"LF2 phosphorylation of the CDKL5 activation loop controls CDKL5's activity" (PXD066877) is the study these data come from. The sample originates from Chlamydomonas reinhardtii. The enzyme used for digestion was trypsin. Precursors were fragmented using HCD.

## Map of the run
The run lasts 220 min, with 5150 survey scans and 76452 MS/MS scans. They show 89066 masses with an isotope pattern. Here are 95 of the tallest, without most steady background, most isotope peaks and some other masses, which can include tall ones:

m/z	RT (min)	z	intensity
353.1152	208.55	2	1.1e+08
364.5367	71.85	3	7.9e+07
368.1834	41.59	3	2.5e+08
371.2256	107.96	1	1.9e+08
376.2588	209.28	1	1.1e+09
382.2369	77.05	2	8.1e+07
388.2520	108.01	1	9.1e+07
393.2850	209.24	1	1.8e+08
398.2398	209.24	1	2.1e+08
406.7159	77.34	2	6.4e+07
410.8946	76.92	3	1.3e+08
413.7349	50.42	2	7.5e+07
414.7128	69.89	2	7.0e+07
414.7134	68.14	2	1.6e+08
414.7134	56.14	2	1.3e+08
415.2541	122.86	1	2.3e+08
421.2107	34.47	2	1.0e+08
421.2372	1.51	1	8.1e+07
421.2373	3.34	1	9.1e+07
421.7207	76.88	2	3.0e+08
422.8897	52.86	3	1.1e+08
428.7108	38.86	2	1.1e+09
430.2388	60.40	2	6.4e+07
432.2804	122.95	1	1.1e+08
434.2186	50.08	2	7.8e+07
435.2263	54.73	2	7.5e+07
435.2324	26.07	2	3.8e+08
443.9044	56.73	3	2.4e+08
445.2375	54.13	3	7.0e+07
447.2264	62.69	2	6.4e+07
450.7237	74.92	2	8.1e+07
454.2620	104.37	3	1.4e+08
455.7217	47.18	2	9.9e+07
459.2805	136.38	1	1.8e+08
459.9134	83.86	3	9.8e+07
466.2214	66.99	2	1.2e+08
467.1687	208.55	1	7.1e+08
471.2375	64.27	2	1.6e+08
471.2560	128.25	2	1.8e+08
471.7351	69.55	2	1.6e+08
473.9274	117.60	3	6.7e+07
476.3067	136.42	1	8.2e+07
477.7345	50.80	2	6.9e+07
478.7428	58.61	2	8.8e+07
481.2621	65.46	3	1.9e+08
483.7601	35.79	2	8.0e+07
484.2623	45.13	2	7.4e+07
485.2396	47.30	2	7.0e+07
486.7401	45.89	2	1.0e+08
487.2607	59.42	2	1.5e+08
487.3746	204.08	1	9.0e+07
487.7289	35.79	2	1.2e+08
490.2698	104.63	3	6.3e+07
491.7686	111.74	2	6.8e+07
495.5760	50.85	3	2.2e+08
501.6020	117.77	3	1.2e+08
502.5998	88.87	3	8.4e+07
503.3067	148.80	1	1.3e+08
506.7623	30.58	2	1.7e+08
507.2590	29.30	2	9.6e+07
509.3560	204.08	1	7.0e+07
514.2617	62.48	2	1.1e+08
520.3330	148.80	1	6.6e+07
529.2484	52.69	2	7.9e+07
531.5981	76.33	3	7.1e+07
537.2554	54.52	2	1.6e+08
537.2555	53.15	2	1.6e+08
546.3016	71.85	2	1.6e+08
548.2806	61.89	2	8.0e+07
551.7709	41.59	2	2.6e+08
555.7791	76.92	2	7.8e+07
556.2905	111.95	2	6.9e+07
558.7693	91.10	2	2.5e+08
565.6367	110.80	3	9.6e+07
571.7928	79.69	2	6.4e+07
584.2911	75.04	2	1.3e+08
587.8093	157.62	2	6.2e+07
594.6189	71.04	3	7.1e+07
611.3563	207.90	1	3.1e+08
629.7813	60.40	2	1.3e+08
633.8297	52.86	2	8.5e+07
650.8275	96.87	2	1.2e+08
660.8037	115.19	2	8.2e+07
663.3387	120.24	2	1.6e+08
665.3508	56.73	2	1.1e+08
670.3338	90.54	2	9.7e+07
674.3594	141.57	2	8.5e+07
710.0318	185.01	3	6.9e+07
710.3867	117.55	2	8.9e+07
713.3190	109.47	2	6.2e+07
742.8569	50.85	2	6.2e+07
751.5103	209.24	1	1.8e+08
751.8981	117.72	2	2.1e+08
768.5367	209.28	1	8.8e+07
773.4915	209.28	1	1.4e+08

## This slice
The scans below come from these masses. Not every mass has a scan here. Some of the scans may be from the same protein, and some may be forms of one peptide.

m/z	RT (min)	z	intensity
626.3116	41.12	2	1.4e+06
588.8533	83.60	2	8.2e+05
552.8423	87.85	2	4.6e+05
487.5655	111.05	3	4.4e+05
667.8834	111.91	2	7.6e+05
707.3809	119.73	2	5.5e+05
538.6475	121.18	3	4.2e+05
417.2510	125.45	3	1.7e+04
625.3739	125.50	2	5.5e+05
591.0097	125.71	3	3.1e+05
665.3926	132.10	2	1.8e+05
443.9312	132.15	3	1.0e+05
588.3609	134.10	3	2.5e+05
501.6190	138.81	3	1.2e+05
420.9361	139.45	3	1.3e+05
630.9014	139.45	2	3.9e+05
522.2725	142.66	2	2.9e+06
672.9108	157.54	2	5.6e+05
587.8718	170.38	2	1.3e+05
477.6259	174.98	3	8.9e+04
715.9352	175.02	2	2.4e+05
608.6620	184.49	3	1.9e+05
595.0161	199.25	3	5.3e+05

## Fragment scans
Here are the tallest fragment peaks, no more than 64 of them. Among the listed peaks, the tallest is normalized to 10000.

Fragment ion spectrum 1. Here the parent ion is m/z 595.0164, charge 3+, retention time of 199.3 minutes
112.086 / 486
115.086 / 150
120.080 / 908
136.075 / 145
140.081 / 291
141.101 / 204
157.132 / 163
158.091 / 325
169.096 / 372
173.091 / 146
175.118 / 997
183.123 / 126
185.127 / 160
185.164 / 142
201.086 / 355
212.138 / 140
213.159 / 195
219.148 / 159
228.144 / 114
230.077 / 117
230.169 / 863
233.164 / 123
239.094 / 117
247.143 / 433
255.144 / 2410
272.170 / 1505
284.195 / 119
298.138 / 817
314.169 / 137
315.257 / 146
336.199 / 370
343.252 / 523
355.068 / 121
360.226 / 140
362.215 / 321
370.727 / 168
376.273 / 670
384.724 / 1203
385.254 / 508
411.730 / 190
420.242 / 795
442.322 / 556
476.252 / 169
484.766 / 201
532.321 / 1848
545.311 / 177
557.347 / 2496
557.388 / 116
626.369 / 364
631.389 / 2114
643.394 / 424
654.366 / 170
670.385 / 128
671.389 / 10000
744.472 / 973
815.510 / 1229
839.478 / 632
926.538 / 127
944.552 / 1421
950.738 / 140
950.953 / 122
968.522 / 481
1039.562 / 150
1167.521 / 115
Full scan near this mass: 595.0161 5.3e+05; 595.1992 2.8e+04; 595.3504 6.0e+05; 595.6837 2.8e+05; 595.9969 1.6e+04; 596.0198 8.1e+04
Putative peptide: (tmt)-LVDNPAEALVFLPR, 99%
From: Elongation factor 3 (CHLRE_04g222700v5, A8ISZ1)
Fragment assignments:
| m/z | ion |
|---|---|
| 175.118 | y1 |
| 272.170 | y2 |
| 385.254 | y3 |
| 532.321 | y4 |
| 631.389 | y5 |
| 744.472 | y6 |
| 815.510 | y7 |
| 944.552 | y8 |
| 343.252 | b1 |
| 442.322 | b2 |
| 557.347 | b3 |
| 671.389 | b4 |
| 839.478 | b6 |
| 968.522 | b7 |
| 1039.562 | b8 |
| 158.091 | y1-NH3 |
| 255.144 | y2-NH3 |
| 926.538 | y8-H2O |
| 654.366 | b4-NH3 |
| 315.257 | a1 |
| 643.394 | a4 |
| 141.101 | int(PA-CO) |
| 157.132 | int(AL-CO) |
| 169.096 | int(PA) |
| 173.091 | int(AE-CO) |
| 185.127 | int(AL) |
| 185.164 | int(LV-CO) |
| 201.086 | int(AE) |
| 213.159 | int(LV) |
| 219.148 | int(VF-CO) |
| 230.077 | int(DN) |
| 247.143 | int(VF) |
| 284.195 | int(ALV) |
| 298.138 | int(PAE) |
| 314.169 | int(EAL) |
| 360.226 | int(LVF) |
| 112.086 | R-NH3 immonium |
| 120.080 | F immonium |
| 230.169 | intact tag |

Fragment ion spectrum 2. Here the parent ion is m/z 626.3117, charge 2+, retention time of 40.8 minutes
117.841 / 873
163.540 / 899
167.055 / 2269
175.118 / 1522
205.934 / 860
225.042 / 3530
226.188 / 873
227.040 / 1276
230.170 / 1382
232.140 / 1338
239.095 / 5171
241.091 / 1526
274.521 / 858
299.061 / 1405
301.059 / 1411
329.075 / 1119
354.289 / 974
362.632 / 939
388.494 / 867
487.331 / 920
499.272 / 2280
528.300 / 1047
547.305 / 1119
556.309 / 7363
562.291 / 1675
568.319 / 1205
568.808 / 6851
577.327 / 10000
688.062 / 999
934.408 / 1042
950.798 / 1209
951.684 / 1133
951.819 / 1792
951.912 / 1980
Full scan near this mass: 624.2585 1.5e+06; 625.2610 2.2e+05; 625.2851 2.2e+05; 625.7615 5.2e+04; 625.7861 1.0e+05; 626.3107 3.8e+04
Putative peptide: unassigned

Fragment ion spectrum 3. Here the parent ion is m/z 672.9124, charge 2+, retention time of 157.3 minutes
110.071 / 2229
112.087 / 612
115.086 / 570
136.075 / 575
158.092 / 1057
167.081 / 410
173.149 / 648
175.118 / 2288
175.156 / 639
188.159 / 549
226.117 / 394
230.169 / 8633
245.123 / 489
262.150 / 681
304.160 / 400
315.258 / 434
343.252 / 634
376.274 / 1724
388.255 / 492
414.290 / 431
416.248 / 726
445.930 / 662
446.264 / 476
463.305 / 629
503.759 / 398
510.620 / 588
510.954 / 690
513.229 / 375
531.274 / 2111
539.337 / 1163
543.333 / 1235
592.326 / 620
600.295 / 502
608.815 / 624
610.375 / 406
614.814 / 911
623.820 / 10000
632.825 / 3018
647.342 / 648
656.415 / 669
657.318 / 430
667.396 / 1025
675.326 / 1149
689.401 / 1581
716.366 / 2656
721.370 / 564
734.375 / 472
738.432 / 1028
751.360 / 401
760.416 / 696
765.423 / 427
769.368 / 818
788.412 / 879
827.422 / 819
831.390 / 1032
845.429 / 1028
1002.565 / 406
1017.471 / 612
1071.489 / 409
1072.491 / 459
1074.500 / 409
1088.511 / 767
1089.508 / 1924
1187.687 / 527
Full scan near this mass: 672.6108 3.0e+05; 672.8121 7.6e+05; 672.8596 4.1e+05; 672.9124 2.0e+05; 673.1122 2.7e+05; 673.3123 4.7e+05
Putative peptide: (tmt)-IAELPESK(tmt), 90%
From: Elongation factor 3 (CHLRE_04g222700v5, A8ISZ1)
Fragment assignments:
| m/z | ion |
|---|---|
| 376.274 | y1 |
| 463.305 | y2 |
| 689.401 | y4 |
| 1002.565 | y7 |
| 343.252 | b1 |
| 414.290 | b2 |
| 543.333 | b3 |
| 656.415 | b4 |
| 315.258 | a1 |
| 230.169 | intact tag |

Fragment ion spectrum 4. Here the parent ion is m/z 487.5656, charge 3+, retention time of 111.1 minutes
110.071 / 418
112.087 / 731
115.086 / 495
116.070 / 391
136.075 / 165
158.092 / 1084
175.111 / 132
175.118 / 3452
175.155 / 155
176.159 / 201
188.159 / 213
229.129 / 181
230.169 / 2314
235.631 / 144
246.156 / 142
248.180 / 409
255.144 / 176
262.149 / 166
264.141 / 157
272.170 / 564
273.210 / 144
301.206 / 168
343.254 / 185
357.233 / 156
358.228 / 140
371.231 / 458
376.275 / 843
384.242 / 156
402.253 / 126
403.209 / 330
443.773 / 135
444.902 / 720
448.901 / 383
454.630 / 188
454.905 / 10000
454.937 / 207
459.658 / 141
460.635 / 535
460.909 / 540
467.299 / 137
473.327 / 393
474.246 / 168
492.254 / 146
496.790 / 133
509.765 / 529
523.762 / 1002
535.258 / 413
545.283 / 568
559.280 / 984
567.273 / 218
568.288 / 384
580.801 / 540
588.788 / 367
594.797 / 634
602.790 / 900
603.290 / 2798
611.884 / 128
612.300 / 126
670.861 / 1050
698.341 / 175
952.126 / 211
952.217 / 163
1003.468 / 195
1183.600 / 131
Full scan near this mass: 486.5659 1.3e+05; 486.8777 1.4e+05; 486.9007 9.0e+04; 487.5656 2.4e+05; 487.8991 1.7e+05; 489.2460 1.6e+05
Putative peptide: none found

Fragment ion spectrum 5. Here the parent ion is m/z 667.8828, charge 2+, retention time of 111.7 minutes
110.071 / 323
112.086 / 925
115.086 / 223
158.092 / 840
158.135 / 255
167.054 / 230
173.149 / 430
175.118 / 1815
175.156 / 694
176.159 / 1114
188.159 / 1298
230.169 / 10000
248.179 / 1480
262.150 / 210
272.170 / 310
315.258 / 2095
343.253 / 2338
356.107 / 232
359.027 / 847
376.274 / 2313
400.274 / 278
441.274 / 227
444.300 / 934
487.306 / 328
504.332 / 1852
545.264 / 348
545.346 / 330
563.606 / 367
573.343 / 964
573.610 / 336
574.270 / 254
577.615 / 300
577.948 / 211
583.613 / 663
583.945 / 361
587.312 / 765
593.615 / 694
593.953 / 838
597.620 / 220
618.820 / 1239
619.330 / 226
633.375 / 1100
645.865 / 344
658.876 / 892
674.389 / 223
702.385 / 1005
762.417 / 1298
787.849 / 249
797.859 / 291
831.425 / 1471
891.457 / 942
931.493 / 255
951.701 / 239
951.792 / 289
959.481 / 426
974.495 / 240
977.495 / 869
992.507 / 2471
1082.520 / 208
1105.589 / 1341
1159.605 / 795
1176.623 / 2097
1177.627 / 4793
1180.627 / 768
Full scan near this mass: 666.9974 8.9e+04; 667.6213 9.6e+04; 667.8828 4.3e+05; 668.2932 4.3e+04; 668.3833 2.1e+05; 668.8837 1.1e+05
Putative peptide: (tmt)-LTEEEQK(tmt), 99%
From: Elongation factor 3 (CHLRE_04g222700v5, A8ISZ1)
Fragment assignments:
| m/z | ion |
|---|---|
| 376.274 | y1 |
| 504.332 | y2 |
| 633.375 | y3 |
| 762.417 | y4 |
| 891.457 | y5 |
| 992.507 | y6 |
| 343.253 | b1 |
| 444.300 | b2 |
| 573.343 | b3 |
| 702.385 | b4 |
| 831.425 | b5 |
| 959.481 | b6 |
| 487.306 | y2-NH3 |
| 974.495 | y6-H2O |
| 315.258 | a1 |
| 545.346 | a3 |
| 674.389 | a4 |
| 931.493 | a6 |
| 658.876 | precursor-H2O^2 |
| 230.169 | intact tag |

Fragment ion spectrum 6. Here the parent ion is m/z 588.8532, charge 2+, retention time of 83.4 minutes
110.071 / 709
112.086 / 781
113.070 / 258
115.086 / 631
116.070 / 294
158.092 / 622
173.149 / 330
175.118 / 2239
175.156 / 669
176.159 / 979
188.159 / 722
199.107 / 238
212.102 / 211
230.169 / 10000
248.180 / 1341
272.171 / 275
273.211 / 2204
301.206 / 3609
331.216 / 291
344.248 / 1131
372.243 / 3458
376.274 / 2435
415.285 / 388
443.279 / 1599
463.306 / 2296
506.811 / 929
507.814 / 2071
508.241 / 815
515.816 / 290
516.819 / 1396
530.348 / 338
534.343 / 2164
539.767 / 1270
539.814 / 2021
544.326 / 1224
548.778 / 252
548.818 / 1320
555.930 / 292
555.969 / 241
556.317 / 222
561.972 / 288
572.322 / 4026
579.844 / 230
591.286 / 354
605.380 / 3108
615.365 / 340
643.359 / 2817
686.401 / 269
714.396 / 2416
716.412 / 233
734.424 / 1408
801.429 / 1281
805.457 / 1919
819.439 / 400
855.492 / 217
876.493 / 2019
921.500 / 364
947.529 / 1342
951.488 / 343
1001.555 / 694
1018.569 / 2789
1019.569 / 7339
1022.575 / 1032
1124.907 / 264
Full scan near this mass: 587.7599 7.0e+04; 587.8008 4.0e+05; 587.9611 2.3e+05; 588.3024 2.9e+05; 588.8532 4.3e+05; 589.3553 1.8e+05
Putative peptide: (tmt)-AAAEAASK(tmt), 99%
From: Elongation factor 3 (CHLRE_04g222700v5, A8ISZ1)
Fragment assignments:
| m/z | ion |
|---|---|
| 376.274 | y1 |
| 463.306 | y2 |
| 534.343 | y3 |
| 605.380 | y4 |
| 734.424 | y5 |
| 805.457 | y6 |
| 876.493 | y7 |
| 301.206 | b1 |
| 372.243 | b2 |
| 443.279 | b3 |
| 572.322 | b4 |
| 643.359 | b5 |
| 714.396 | b6 |
| 801.429 | b7 |
| 716.412 | y5-H2O |
| 273.211 | a1 |
| 344.248 | a2 |
| 415.285 | a3 |
| 544.326 | a4 |
| 615.365 | a5 |
| 686.401 | a6 |
| 579.844 | precursor-H2O^2 |
| 230.169 | intact tag |

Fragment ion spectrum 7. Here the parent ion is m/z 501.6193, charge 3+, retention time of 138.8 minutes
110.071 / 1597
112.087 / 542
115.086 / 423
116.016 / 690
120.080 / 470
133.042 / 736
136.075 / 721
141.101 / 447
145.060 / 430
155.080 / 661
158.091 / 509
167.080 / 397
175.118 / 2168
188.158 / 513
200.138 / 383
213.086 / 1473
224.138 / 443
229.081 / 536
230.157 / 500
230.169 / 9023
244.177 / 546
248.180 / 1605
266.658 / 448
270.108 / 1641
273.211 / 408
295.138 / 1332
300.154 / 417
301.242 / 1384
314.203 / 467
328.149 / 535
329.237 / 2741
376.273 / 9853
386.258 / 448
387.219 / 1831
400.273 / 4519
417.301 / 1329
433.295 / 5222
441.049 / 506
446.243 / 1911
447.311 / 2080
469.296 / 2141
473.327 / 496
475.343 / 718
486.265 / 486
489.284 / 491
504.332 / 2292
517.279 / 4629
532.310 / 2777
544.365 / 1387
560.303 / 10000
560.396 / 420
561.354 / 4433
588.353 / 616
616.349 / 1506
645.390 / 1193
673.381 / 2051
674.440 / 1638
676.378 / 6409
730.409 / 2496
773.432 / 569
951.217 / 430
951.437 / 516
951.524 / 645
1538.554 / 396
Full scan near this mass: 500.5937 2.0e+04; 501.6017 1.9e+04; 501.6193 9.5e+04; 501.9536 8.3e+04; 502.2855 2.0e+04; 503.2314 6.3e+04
Putative peptide: (tmt)-VAC(cam)IGPN(deam)GAGK(tmt), 90%
From: Elongation factor 3 (CHLRE_04g222700v5, A8ISZ1)
Fragment assignments:
| m/z | ion |
|---|---|
| 376.273 | y1 |
| 433.295 | y2 |
| 504.332 | y3 |
| 561.354 | y4 |
| 676.378 | y5 |
| 773.432 | y6 |
| 387.219 | y6^2 |
| 329.237 | b1 |
| 400.273 | b2 |
| 560.303 | b3 |
| 673.381 | b4 |
| 730.409 | b5 |
| 301.242 | a1 |
| 532.310 | a3 |
| 645.390 | a4 |
| 155.080 | int(GP) |
| 213.086 | int(PN(deam)) |
| 270.108 | int(GPN(deam)) |
| 133.042 | C(cam) immonium |
| 230.169 | intact tag |

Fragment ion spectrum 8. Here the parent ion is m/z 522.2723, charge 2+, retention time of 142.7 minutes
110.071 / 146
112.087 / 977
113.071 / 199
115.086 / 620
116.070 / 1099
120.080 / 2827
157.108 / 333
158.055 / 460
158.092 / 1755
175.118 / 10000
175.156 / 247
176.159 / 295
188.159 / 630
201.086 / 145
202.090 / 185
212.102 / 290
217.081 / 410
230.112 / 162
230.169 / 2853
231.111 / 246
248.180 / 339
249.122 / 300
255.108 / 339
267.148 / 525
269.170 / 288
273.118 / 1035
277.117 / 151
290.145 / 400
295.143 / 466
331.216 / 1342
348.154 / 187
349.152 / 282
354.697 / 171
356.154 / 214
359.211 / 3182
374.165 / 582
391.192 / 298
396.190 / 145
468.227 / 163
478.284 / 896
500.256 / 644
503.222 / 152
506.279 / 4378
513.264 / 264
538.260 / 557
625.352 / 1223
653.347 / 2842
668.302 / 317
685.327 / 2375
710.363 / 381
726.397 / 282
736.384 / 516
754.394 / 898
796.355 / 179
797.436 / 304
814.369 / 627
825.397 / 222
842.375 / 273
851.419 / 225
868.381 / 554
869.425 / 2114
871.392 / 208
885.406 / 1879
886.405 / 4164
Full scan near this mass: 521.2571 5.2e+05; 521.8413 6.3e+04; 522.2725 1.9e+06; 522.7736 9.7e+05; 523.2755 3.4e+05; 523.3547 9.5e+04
Putative peptide: no reliable match

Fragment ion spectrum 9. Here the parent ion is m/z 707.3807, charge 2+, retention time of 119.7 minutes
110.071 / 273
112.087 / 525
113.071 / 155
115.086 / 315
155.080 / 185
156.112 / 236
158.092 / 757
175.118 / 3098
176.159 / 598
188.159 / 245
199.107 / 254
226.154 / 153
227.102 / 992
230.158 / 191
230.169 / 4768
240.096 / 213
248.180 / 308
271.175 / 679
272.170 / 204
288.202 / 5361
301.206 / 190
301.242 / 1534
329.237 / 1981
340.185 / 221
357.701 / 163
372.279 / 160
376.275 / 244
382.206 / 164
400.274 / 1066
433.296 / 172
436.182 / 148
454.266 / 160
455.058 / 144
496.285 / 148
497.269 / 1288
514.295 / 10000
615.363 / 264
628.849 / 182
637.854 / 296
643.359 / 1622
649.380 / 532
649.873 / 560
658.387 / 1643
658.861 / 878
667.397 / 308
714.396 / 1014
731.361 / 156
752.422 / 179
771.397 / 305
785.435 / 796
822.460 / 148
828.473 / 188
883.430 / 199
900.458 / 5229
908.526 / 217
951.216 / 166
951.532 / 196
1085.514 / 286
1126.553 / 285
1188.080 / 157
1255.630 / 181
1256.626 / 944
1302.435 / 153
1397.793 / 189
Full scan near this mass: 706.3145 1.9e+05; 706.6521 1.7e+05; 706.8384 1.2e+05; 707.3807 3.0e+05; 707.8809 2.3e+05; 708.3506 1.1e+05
Putative peptide: (tmt)-VANEAADPELR, 99%
From: Elongation factor 3 (CHLRE_04g222700v5, A8ISZ1)
Fragment assignments:
| m/z | ion |
|---|---|
| 175.118 | y1 |
| 288.202 | y2 |
| 514.295 | y4 |
| 771.397 | y7 |
| 1085.514 | y10 |
| 329.237 | b1 |
| 400.274 | b2 |
| 643.359 | b4 |
| 714.396 | b5 |
| 785.435 | b6 |
| 900.458 | b7 |
| 1126.553 | b9 |
| 158.092 | y1-NH3 |
| 271.175 | y2-NH3 |
| 496.285 | y4-H2O |
| 497.269 | y4-NH3 |
| 883.430 | b7-NH3 |
| 301.242 | a1 |
| 372.279 | a2 |
| 615.363 | a4 |
| 199.107 | int(PE-CO) |
| 227.102 | int(PE) |
| 340.185 | int(PEL) |
| 112.087 | R-NH3 immonium |
| 230.169 | intact tag |

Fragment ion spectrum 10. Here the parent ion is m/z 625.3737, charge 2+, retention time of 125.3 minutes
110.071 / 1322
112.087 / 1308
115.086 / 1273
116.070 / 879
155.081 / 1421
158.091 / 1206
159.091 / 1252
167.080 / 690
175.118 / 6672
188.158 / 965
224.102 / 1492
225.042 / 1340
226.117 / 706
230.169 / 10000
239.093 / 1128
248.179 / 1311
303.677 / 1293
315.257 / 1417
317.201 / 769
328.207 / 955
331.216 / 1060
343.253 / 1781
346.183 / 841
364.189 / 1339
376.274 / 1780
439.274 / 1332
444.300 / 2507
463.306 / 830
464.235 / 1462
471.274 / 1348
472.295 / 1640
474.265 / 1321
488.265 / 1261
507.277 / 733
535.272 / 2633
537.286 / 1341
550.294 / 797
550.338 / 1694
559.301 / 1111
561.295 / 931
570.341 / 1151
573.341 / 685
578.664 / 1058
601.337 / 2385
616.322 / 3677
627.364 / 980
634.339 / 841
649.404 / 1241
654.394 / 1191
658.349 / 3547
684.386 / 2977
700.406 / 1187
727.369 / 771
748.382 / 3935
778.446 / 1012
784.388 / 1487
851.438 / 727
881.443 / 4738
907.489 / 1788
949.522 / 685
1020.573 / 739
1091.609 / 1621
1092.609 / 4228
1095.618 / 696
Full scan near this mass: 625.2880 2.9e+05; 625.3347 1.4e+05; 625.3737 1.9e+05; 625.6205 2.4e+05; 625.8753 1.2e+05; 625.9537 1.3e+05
Putative peptide: (tmt)-IEEVSSK(tmt), 99%
From: Elongation factor 3 (CHLRE_04g222700v5, A8ISZ1)
Fragment assignments:
| m/z | ion |
|---|---|
| 376.274 | y1 |
| 463.306 | y2 |
| 550.338 | y3 |
| 649.404 | y4 |
| 778.446 | y5 |
| 907.489 | y6 |
| 343.253 | b1 |
| 472.295 | b2 |
| 601.337 | b3 |
| 700.406 | b4 |
| 315.257 | a1 |
| 444.300 | a2 |
| 573.341 | a3 |
| 230.169 | intact tag |

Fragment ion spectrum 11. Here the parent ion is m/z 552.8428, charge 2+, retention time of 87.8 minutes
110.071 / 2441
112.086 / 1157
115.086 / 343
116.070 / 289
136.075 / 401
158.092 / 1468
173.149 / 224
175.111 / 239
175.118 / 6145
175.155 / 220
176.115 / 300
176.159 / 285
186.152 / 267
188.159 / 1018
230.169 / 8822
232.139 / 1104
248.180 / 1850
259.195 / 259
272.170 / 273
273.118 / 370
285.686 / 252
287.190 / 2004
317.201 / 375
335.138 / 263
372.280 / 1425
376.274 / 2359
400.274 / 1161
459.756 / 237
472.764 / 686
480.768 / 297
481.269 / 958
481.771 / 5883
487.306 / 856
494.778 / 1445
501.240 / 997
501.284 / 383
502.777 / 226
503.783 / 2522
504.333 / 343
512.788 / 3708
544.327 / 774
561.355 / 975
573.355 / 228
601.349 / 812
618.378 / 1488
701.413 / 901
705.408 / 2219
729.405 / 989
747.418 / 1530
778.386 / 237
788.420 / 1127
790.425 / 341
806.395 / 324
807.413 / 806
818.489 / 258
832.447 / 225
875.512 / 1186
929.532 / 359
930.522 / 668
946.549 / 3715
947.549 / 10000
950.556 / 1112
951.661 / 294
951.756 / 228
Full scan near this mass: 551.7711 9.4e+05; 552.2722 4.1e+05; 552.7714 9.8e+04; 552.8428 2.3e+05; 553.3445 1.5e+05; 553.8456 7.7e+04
Putative peptide: (tmt)-GLSGGQK(tmt), 98%
From: Elongation factor 3 (CHLRE_04g222700v5, A8ISZ1)
Fragment assignments:
| m/z | ion |
|---|---|
| 376.274 | y1 |
| 504.333 | y2 |
| 561.355 | y3 |
| 618.378 | y4 |
| 705.408 | y5 |
| 818.489 | y6 |
| 287.190 | b1 |
| 400.274 | b2 |
| 487.306 | b3 |
| 544.327 | b4 |
| 601.349 | b5 |
| 729.405 | b6 |
| 259.195 | a1 |
| 372.280 | a2 |
| 573.355 | a5 |
| 701.413 | a6 |
| 230.169 | intact tag |

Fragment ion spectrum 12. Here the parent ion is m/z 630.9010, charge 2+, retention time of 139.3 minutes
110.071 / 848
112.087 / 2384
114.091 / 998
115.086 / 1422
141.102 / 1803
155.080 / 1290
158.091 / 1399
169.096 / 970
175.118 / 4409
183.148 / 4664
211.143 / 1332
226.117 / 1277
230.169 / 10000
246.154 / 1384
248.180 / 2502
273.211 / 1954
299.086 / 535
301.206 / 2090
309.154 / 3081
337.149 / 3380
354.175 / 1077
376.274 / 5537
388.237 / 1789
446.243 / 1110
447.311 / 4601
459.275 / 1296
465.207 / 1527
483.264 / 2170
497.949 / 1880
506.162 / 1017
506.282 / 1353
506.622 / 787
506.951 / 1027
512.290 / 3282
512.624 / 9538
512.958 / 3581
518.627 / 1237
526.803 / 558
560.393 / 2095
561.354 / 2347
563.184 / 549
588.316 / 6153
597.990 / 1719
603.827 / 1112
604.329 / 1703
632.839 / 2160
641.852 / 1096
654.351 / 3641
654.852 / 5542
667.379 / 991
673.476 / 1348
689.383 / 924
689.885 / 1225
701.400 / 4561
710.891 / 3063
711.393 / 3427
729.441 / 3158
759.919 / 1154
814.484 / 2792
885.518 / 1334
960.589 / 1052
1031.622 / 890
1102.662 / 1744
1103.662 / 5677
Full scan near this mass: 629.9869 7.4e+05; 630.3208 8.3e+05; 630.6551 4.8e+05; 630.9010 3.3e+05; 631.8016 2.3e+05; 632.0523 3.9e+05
Putative peptide: (tmt)-ASAEIIAK(tmt), 99%
From: Elongation factor 3 (CHLRE_04g222700v5, A8ISZ1)
Fragment assignments:
| m/z | ion |
|---|---|
| 376.274 | y1 |
| 447.311 | y2 |
| 560.393 | y3 |
| 673.476 | y4 |
| 960.589 | y7 |
| 301.206 | b1 |
| 388.237 | b2 |
| 459.275 | b3 |
| 588.316 | b4 |
| 701.400 | b5 |
| 814.484 | b6 |
| 885.518 | b7 |
| 273.211 | a1 |
| 230.169 | intact tag |

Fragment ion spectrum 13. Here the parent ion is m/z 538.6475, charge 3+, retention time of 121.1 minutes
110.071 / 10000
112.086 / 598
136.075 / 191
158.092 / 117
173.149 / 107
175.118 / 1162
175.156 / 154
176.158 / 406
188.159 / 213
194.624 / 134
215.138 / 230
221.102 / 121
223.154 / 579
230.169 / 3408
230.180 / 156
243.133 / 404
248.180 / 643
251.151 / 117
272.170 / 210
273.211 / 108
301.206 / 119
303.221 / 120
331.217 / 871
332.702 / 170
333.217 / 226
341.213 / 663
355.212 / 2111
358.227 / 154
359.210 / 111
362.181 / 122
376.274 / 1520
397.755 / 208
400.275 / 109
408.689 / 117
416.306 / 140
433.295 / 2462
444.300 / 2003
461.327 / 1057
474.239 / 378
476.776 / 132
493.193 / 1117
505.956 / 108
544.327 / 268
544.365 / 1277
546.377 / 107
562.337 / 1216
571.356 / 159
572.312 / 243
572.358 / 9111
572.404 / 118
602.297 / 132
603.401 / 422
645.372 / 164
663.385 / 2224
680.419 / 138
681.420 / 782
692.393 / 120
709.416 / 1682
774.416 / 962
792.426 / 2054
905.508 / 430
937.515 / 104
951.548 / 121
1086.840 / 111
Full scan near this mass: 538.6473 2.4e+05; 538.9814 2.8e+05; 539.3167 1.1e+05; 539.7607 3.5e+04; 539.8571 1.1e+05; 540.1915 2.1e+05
Putative peptide: (tmt)-TLQHIETEGK(tmt), 99%
From: Elongation factor 3 (CHLRE_04g222700v5, A8ISZ1)
Fragment assignments:
| m/z | ion |
|---|---|
| 376.274 | y1 |
| 433.295 | y2 |
| 562.337 | y3 |
| 663.385 | y4 |
| 792.426 | y5 |
| 905.508 | y6 |
| 331.217 | b1 |
| 444.300 | b2 |
| 572.358 | b3 |
| 709.416 | b4 |
| 355.212 | b4^2 |
| 951.548 | b6 |
| 544.327 | y3-H2O |
| 645.372 | y4-H2O |
| 774.416 | y5-H2O |
| 692.393 | b4-NH3 |
| 303.221 | a1 |
| 416.306 | a2 |
| 544.365 | a3 |
| 681.420 | a4 |
| 215.138 | int(IE-CO) |
| 223.154 | int(HI-CO) |
| 243.133 | int(IE) |
| 251.151 | int(HI) |
| 110.071 | H immonium |
| 230.169 | intact tag |

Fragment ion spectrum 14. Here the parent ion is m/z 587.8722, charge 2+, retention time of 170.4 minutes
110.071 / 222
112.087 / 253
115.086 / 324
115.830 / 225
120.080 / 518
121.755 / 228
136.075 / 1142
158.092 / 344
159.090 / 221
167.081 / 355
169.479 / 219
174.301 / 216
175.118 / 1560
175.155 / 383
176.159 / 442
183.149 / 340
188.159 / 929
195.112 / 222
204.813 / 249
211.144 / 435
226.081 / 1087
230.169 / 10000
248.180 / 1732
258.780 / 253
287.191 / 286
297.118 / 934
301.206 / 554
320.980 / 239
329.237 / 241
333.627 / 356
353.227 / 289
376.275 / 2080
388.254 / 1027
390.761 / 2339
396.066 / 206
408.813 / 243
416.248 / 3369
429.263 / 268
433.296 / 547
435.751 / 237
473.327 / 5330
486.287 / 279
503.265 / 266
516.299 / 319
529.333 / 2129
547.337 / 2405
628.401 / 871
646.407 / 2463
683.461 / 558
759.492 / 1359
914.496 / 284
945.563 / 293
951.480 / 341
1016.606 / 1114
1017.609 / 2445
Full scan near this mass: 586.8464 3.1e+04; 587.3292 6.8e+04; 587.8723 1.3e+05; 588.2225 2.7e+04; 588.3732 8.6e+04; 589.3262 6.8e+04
Putative peptide: (tmt)-WIVGGGK(tmt), 98%
From: Elongation factor 3 (CHLRE_04g222700v5, A8ISZ1)
Fragment assignments:
| m/z | ion |
|---|---|
| 376.275 | y1 |
| 433.296 | y2 |
| 547.337 | y4 |
| 646.407 | y5 |
| 759.492 | y6 |
| 416.248 | b1 |
| 529.333 | b2 |
| 628.401 | b3 |
| 388.254 | a1 |
| 159.090 | W immonium |
| 230.169 | intact tag |

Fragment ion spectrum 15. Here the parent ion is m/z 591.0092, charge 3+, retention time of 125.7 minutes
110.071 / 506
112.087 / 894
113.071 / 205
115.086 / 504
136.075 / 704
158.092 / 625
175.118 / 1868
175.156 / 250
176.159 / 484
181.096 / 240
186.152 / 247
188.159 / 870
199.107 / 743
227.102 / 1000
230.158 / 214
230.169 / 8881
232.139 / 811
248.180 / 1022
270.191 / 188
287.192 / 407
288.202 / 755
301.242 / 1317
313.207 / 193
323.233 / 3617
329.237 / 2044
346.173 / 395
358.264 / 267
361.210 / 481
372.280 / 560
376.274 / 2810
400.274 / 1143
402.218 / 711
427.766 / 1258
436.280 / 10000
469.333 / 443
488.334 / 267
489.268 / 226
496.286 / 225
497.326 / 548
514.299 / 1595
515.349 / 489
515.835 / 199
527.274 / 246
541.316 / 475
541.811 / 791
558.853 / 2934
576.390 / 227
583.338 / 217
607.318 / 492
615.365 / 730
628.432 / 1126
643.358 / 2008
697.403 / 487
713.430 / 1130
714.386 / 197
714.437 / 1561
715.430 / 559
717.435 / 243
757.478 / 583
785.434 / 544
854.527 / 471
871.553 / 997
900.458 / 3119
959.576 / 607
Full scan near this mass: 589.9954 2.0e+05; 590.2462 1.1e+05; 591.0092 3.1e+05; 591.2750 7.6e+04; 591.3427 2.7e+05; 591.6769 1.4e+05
Against scan 9, the neutral mass is about 357.26 Da heavier. The peaks in common include that scan's b1, b2, b4, b6 and b7. Shifted by that mass: scan 9's y4 to 871.553 (y5 here).
Putative peptide: (tmt)-VANEAADPELRK(tmt), 99%
From: Elongation factor 3 (CHLRE_04g222700v5, A8ISZ1)
Fragment assignments:
| m/z | ion |
|---|---|
| 376.274 | y1 |
| 323.233 | y3^2 |
| 871.553 | y5 |
| 436.280 | y5^2 |
| 329.237 | b1 |
| 400.274 | b2 |
| 643.358 | b4 |
| 785.434 | b6 |
| 900.458 | b7 |
| 358.264 | y1-H2O |
| 515.349 | y2-NH3 |
| 628.432 | y3-NH3 |
| 757.478 | y4-NH3 |
| 854.527 | y5-NH3 |
| 427.766 | y5-NH3^2 |
| 301.242 | a1 |
| 372.280 | a2 |
| 615.365 | a4 |
| 199.107 | int(PE-CO) |
| 227.102 | int(PE) |
| 270.191 | int(LR) |
| 496.286 | int(PELR) |
| 112.087 | R-NH3 immonium |
| 230.169 | intact tag |

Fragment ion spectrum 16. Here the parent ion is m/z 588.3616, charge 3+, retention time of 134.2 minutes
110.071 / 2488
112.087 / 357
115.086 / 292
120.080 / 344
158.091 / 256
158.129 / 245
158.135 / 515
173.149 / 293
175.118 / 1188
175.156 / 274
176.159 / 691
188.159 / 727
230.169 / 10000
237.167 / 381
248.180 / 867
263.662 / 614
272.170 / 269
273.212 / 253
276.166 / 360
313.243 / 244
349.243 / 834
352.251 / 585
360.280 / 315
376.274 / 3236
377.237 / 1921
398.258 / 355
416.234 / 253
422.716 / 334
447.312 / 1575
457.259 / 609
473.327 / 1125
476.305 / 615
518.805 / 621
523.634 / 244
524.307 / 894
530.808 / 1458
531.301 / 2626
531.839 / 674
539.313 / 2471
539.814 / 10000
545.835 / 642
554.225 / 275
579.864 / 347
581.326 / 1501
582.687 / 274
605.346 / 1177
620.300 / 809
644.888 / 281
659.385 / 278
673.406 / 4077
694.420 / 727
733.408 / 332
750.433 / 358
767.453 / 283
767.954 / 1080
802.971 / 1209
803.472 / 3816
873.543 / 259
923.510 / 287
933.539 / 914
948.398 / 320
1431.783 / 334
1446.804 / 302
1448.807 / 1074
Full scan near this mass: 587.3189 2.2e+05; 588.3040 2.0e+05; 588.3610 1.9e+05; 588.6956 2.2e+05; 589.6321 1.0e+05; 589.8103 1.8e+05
Putative peptide: (tmt)-FVEQK(tmt)PEAK(tmt), 99%
From: Elongation factor 3 (CHLRE_04g222700v5, A8ISZ1)
Fragment assignments:
| m/z | ion |
|---|---|
| 376.274 | y1 |
| 447.312 | y2 |
| 673.406 | y4 |
| 579.864 | y6^2 |
| 377.237 | b1 |
| 476.305 | b2 |
| 605.346 | b3 |
| 733.408 | b4 |
| 545.835 | b5^2 |
| 349.243 | a1 |
| 582.687 | precursor-NH3^3 |
| 120.080 | F immonium |
| 230.169 | intact tag |

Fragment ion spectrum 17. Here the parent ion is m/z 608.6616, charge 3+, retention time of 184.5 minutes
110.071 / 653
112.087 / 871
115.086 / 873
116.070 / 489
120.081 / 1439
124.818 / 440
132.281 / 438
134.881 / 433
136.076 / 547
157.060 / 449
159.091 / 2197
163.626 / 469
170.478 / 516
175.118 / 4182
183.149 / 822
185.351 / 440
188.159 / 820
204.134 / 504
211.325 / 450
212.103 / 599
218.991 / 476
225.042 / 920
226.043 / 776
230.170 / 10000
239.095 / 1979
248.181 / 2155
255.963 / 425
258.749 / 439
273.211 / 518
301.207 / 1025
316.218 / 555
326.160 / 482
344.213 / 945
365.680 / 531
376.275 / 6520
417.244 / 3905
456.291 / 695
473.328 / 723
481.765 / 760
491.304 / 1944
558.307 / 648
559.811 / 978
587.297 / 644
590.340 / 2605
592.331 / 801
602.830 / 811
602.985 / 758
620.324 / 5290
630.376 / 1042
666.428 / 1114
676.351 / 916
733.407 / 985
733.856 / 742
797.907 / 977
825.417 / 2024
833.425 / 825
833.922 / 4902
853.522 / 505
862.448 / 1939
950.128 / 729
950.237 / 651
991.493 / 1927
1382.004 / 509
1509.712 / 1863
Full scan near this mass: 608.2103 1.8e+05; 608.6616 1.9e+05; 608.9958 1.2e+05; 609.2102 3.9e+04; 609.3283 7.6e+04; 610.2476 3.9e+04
Putative peptide: (tmt)-NFEIEEWRDK(tmt), 99%
From: Elongation factor 3 (CHLRE_04g222700v5, A8ISZ1)
Fragment assignments:
| m/z | ion |
|---|---|
| 376.275 | y1 |
| 491.304 | y2 |
| 417.244 | y4^2 |
| 481.765 | y5^2 |
| 602.830 | y7^2 |
| 344.213 | b1 |
| 620.324 | b3 |
| 733.407 | b4 |
| 862.448 | b5 |
| 991.493 | b6 |
| 630.376 | y3-NH3 |
| 316.218 | a1 |
| 592.331 | a3 |
| 602.985 | precursor-NH3^3 |
| 112.087 | R-NH3 immonium |
| 120.081 | F immonium |
| 159.091 | W immonium |
| 230.170 | intact tag |

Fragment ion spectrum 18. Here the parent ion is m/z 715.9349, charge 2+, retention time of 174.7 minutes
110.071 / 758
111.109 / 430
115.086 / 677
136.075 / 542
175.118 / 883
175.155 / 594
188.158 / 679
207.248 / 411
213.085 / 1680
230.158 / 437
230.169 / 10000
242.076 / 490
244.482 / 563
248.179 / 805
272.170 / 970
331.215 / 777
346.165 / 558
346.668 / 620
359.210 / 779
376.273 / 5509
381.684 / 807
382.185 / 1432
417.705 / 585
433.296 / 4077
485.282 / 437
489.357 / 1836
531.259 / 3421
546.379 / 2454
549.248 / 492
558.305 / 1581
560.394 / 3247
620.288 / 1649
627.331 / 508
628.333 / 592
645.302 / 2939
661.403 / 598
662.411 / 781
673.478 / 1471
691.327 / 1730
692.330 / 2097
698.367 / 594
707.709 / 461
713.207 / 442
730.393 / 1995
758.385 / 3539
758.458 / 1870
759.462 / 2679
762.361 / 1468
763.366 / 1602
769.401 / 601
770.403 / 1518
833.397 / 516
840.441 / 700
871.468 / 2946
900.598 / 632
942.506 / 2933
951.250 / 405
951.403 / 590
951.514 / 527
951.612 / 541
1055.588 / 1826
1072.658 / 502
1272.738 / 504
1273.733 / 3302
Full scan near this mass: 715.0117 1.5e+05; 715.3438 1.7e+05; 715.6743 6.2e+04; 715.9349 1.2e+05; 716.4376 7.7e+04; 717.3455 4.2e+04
Putative peptide: (tmt)-EGDNLIAIK(tmt), 99%
From: Elongation factor 3 (CHLRE_04g222700v5, A8ISZ1)
Fragment assignments:
| m/z | ion |
|---|---|
| 376.273 | y1 |
| 489.357 | y2 |
| 560.394 | y3 |
| 673.478 | y4 |
| 900.598 | y6 |
| 1072.658 | y8 |
| 359.210 | b1 |
| 531.259 | b3 |
| 645.302 | b4 |
| 758.385 | b5 |
| 871.468 | b6 |
| 942.506 | b7 |
| 1055.588 | b8 |
| 331.215 | a1 |
| 730.393 | a5 |
| 230.169 | intact tag |

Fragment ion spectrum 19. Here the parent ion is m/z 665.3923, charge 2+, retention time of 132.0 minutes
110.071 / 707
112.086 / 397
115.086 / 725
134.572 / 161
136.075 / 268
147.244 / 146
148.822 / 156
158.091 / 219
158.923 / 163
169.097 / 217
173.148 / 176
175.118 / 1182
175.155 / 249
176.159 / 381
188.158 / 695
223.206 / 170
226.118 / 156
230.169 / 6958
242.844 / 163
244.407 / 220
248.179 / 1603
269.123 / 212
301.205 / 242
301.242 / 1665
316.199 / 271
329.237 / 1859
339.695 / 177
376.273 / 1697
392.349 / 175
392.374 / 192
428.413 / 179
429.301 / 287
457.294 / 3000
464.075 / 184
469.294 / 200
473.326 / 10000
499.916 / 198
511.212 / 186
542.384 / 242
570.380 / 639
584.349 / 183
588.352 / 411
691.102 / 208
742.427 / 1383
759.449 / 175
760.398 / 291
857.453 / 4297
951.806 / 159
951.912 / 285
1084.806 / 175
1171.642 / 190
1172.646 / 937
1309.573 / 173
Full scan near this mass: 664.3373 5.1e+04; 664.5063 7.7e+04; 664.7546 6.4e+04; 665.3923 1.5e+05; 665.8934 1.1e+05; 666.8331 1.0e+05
Putative peptide: (tmt)-VQIGDDPK(tmt), 99%
From: Elongation factor 3 (CHLRE_04g222700v5, A8ISZ1)
Fragment assignments:
| m/z | ion |
|---|---|
| 376.273 | y1 |
| 473.326 | y2 |
| 588.352 | y3 |
| 760.398 | y5 |
| 329.237 | b1 |
| 457.294 | b2 |
| 570.380 | b3 |
| 742.427 | b5 |
| 857.453 | b6 |
| 301.242 | a1 |
| 429.301 | a2 |
| 542.384 | a3 |
| 230.169 | intact tag |

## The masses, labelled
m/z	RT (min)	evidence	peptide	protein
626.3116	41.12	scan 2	unlabelled	-
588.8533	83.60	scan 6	(tmt)-AAAEAASK(tmt)	Elongation factor 3 (A8ISZ1)
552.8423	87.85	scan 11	(tmt)-GLSGGQK(tmt)	Elongation factor 3 (A8ISZ1)
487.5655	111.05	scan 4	unlabelled	-
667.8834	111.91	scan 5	(tmt)-LTEEEQK(tmt)	Elongation factor 3 (A8ISZ1)
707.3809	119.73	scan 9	(tmt)-VANEAADPELR	Elongation factor 3 (A8ISZ1)
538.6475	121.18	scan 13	(tmt)-TLQHIETEGK(tmt)	Elongation factor 3 (A8ISZ1)
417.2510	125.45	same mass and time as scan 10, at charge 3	(tmt)-IEEVSSK(tmt)	Elongation factor 3 (A8ISZ1)
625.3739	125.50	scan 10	(tmt)-IEEVSSK(tmt)	Elongation factor 3 (A8ISZ1)
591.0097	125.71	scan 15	(tmt)-VANEAADPELRK(tmt)	Elongation factor 3 (A8ISZ1)
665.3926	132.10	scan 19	(tmt)-VQIGDDPK(tmt)	Elongation factor 3 (A8ISZ1)
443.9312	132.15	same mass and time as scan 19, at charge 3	(tmt)-VQIGDDPK(tmt)	Elongation factor 3 (A8ISZ1)
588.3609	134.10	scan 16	(tmt)-FVEQK(tmt)PEAK(tmt)	Elongation factor 3 (A8ISZ1)
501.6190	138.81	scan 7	(tmt)-VAC(cam)IGPN(deam)GAGK(tmt)	Elongation factor 3 (A8ISZ1)
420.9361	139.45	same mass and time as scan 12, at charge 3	(tmt)-ASAEIIAK(tmt)	Elongation factor 3 (A8ISZ1)
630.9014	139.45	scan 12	(tmt)-ASAEIIAK(tmt)	Elongation factor 3 (A8ISZ1)
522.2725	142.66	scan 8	unlabelled	-
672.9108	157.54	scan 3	(tmt)-IAELPESK(tmt)	Elongation factor 3 (A8ISZ1)
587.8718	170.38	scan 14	(tmt)-WIVGGGK(tmt)	Elongation factor 3 (A8ISZ1)
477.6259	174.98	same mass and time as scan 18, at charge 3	(tmt)-EGDNLIAIK(tmt)	Elongation factor 3 (A8ISZ1)
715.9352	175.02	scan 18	(tmt)-EGDNLIAIK(tmt)	Elongation factor 3 (A8ISZ1)
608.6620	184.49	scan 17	(tmt)-NFEIEEWRDK(tmt)	Elongation factor 3 (A8ISZ1)
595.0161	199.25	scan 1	(tmt)-LVDNPAEALVFLPR	Elongation factor 3 (A8ISZ1)

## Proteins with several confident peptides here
- Scans 1, 3, 5, 6, 7, 9, 10, 11, 12, 13, 14, 15, 16, 17, 18 and 19: 16 peptides of Elongation factor 3 (CHLRE_04g222700v5, A8ISZ1). These scans cover residues 13-35, 120-127, 288-301, 309-320, 328-337, 390-399, 649-657, 718-728, 796-802, 809-816, 909-915, 977-983 and 987-995 of its 1053 residues.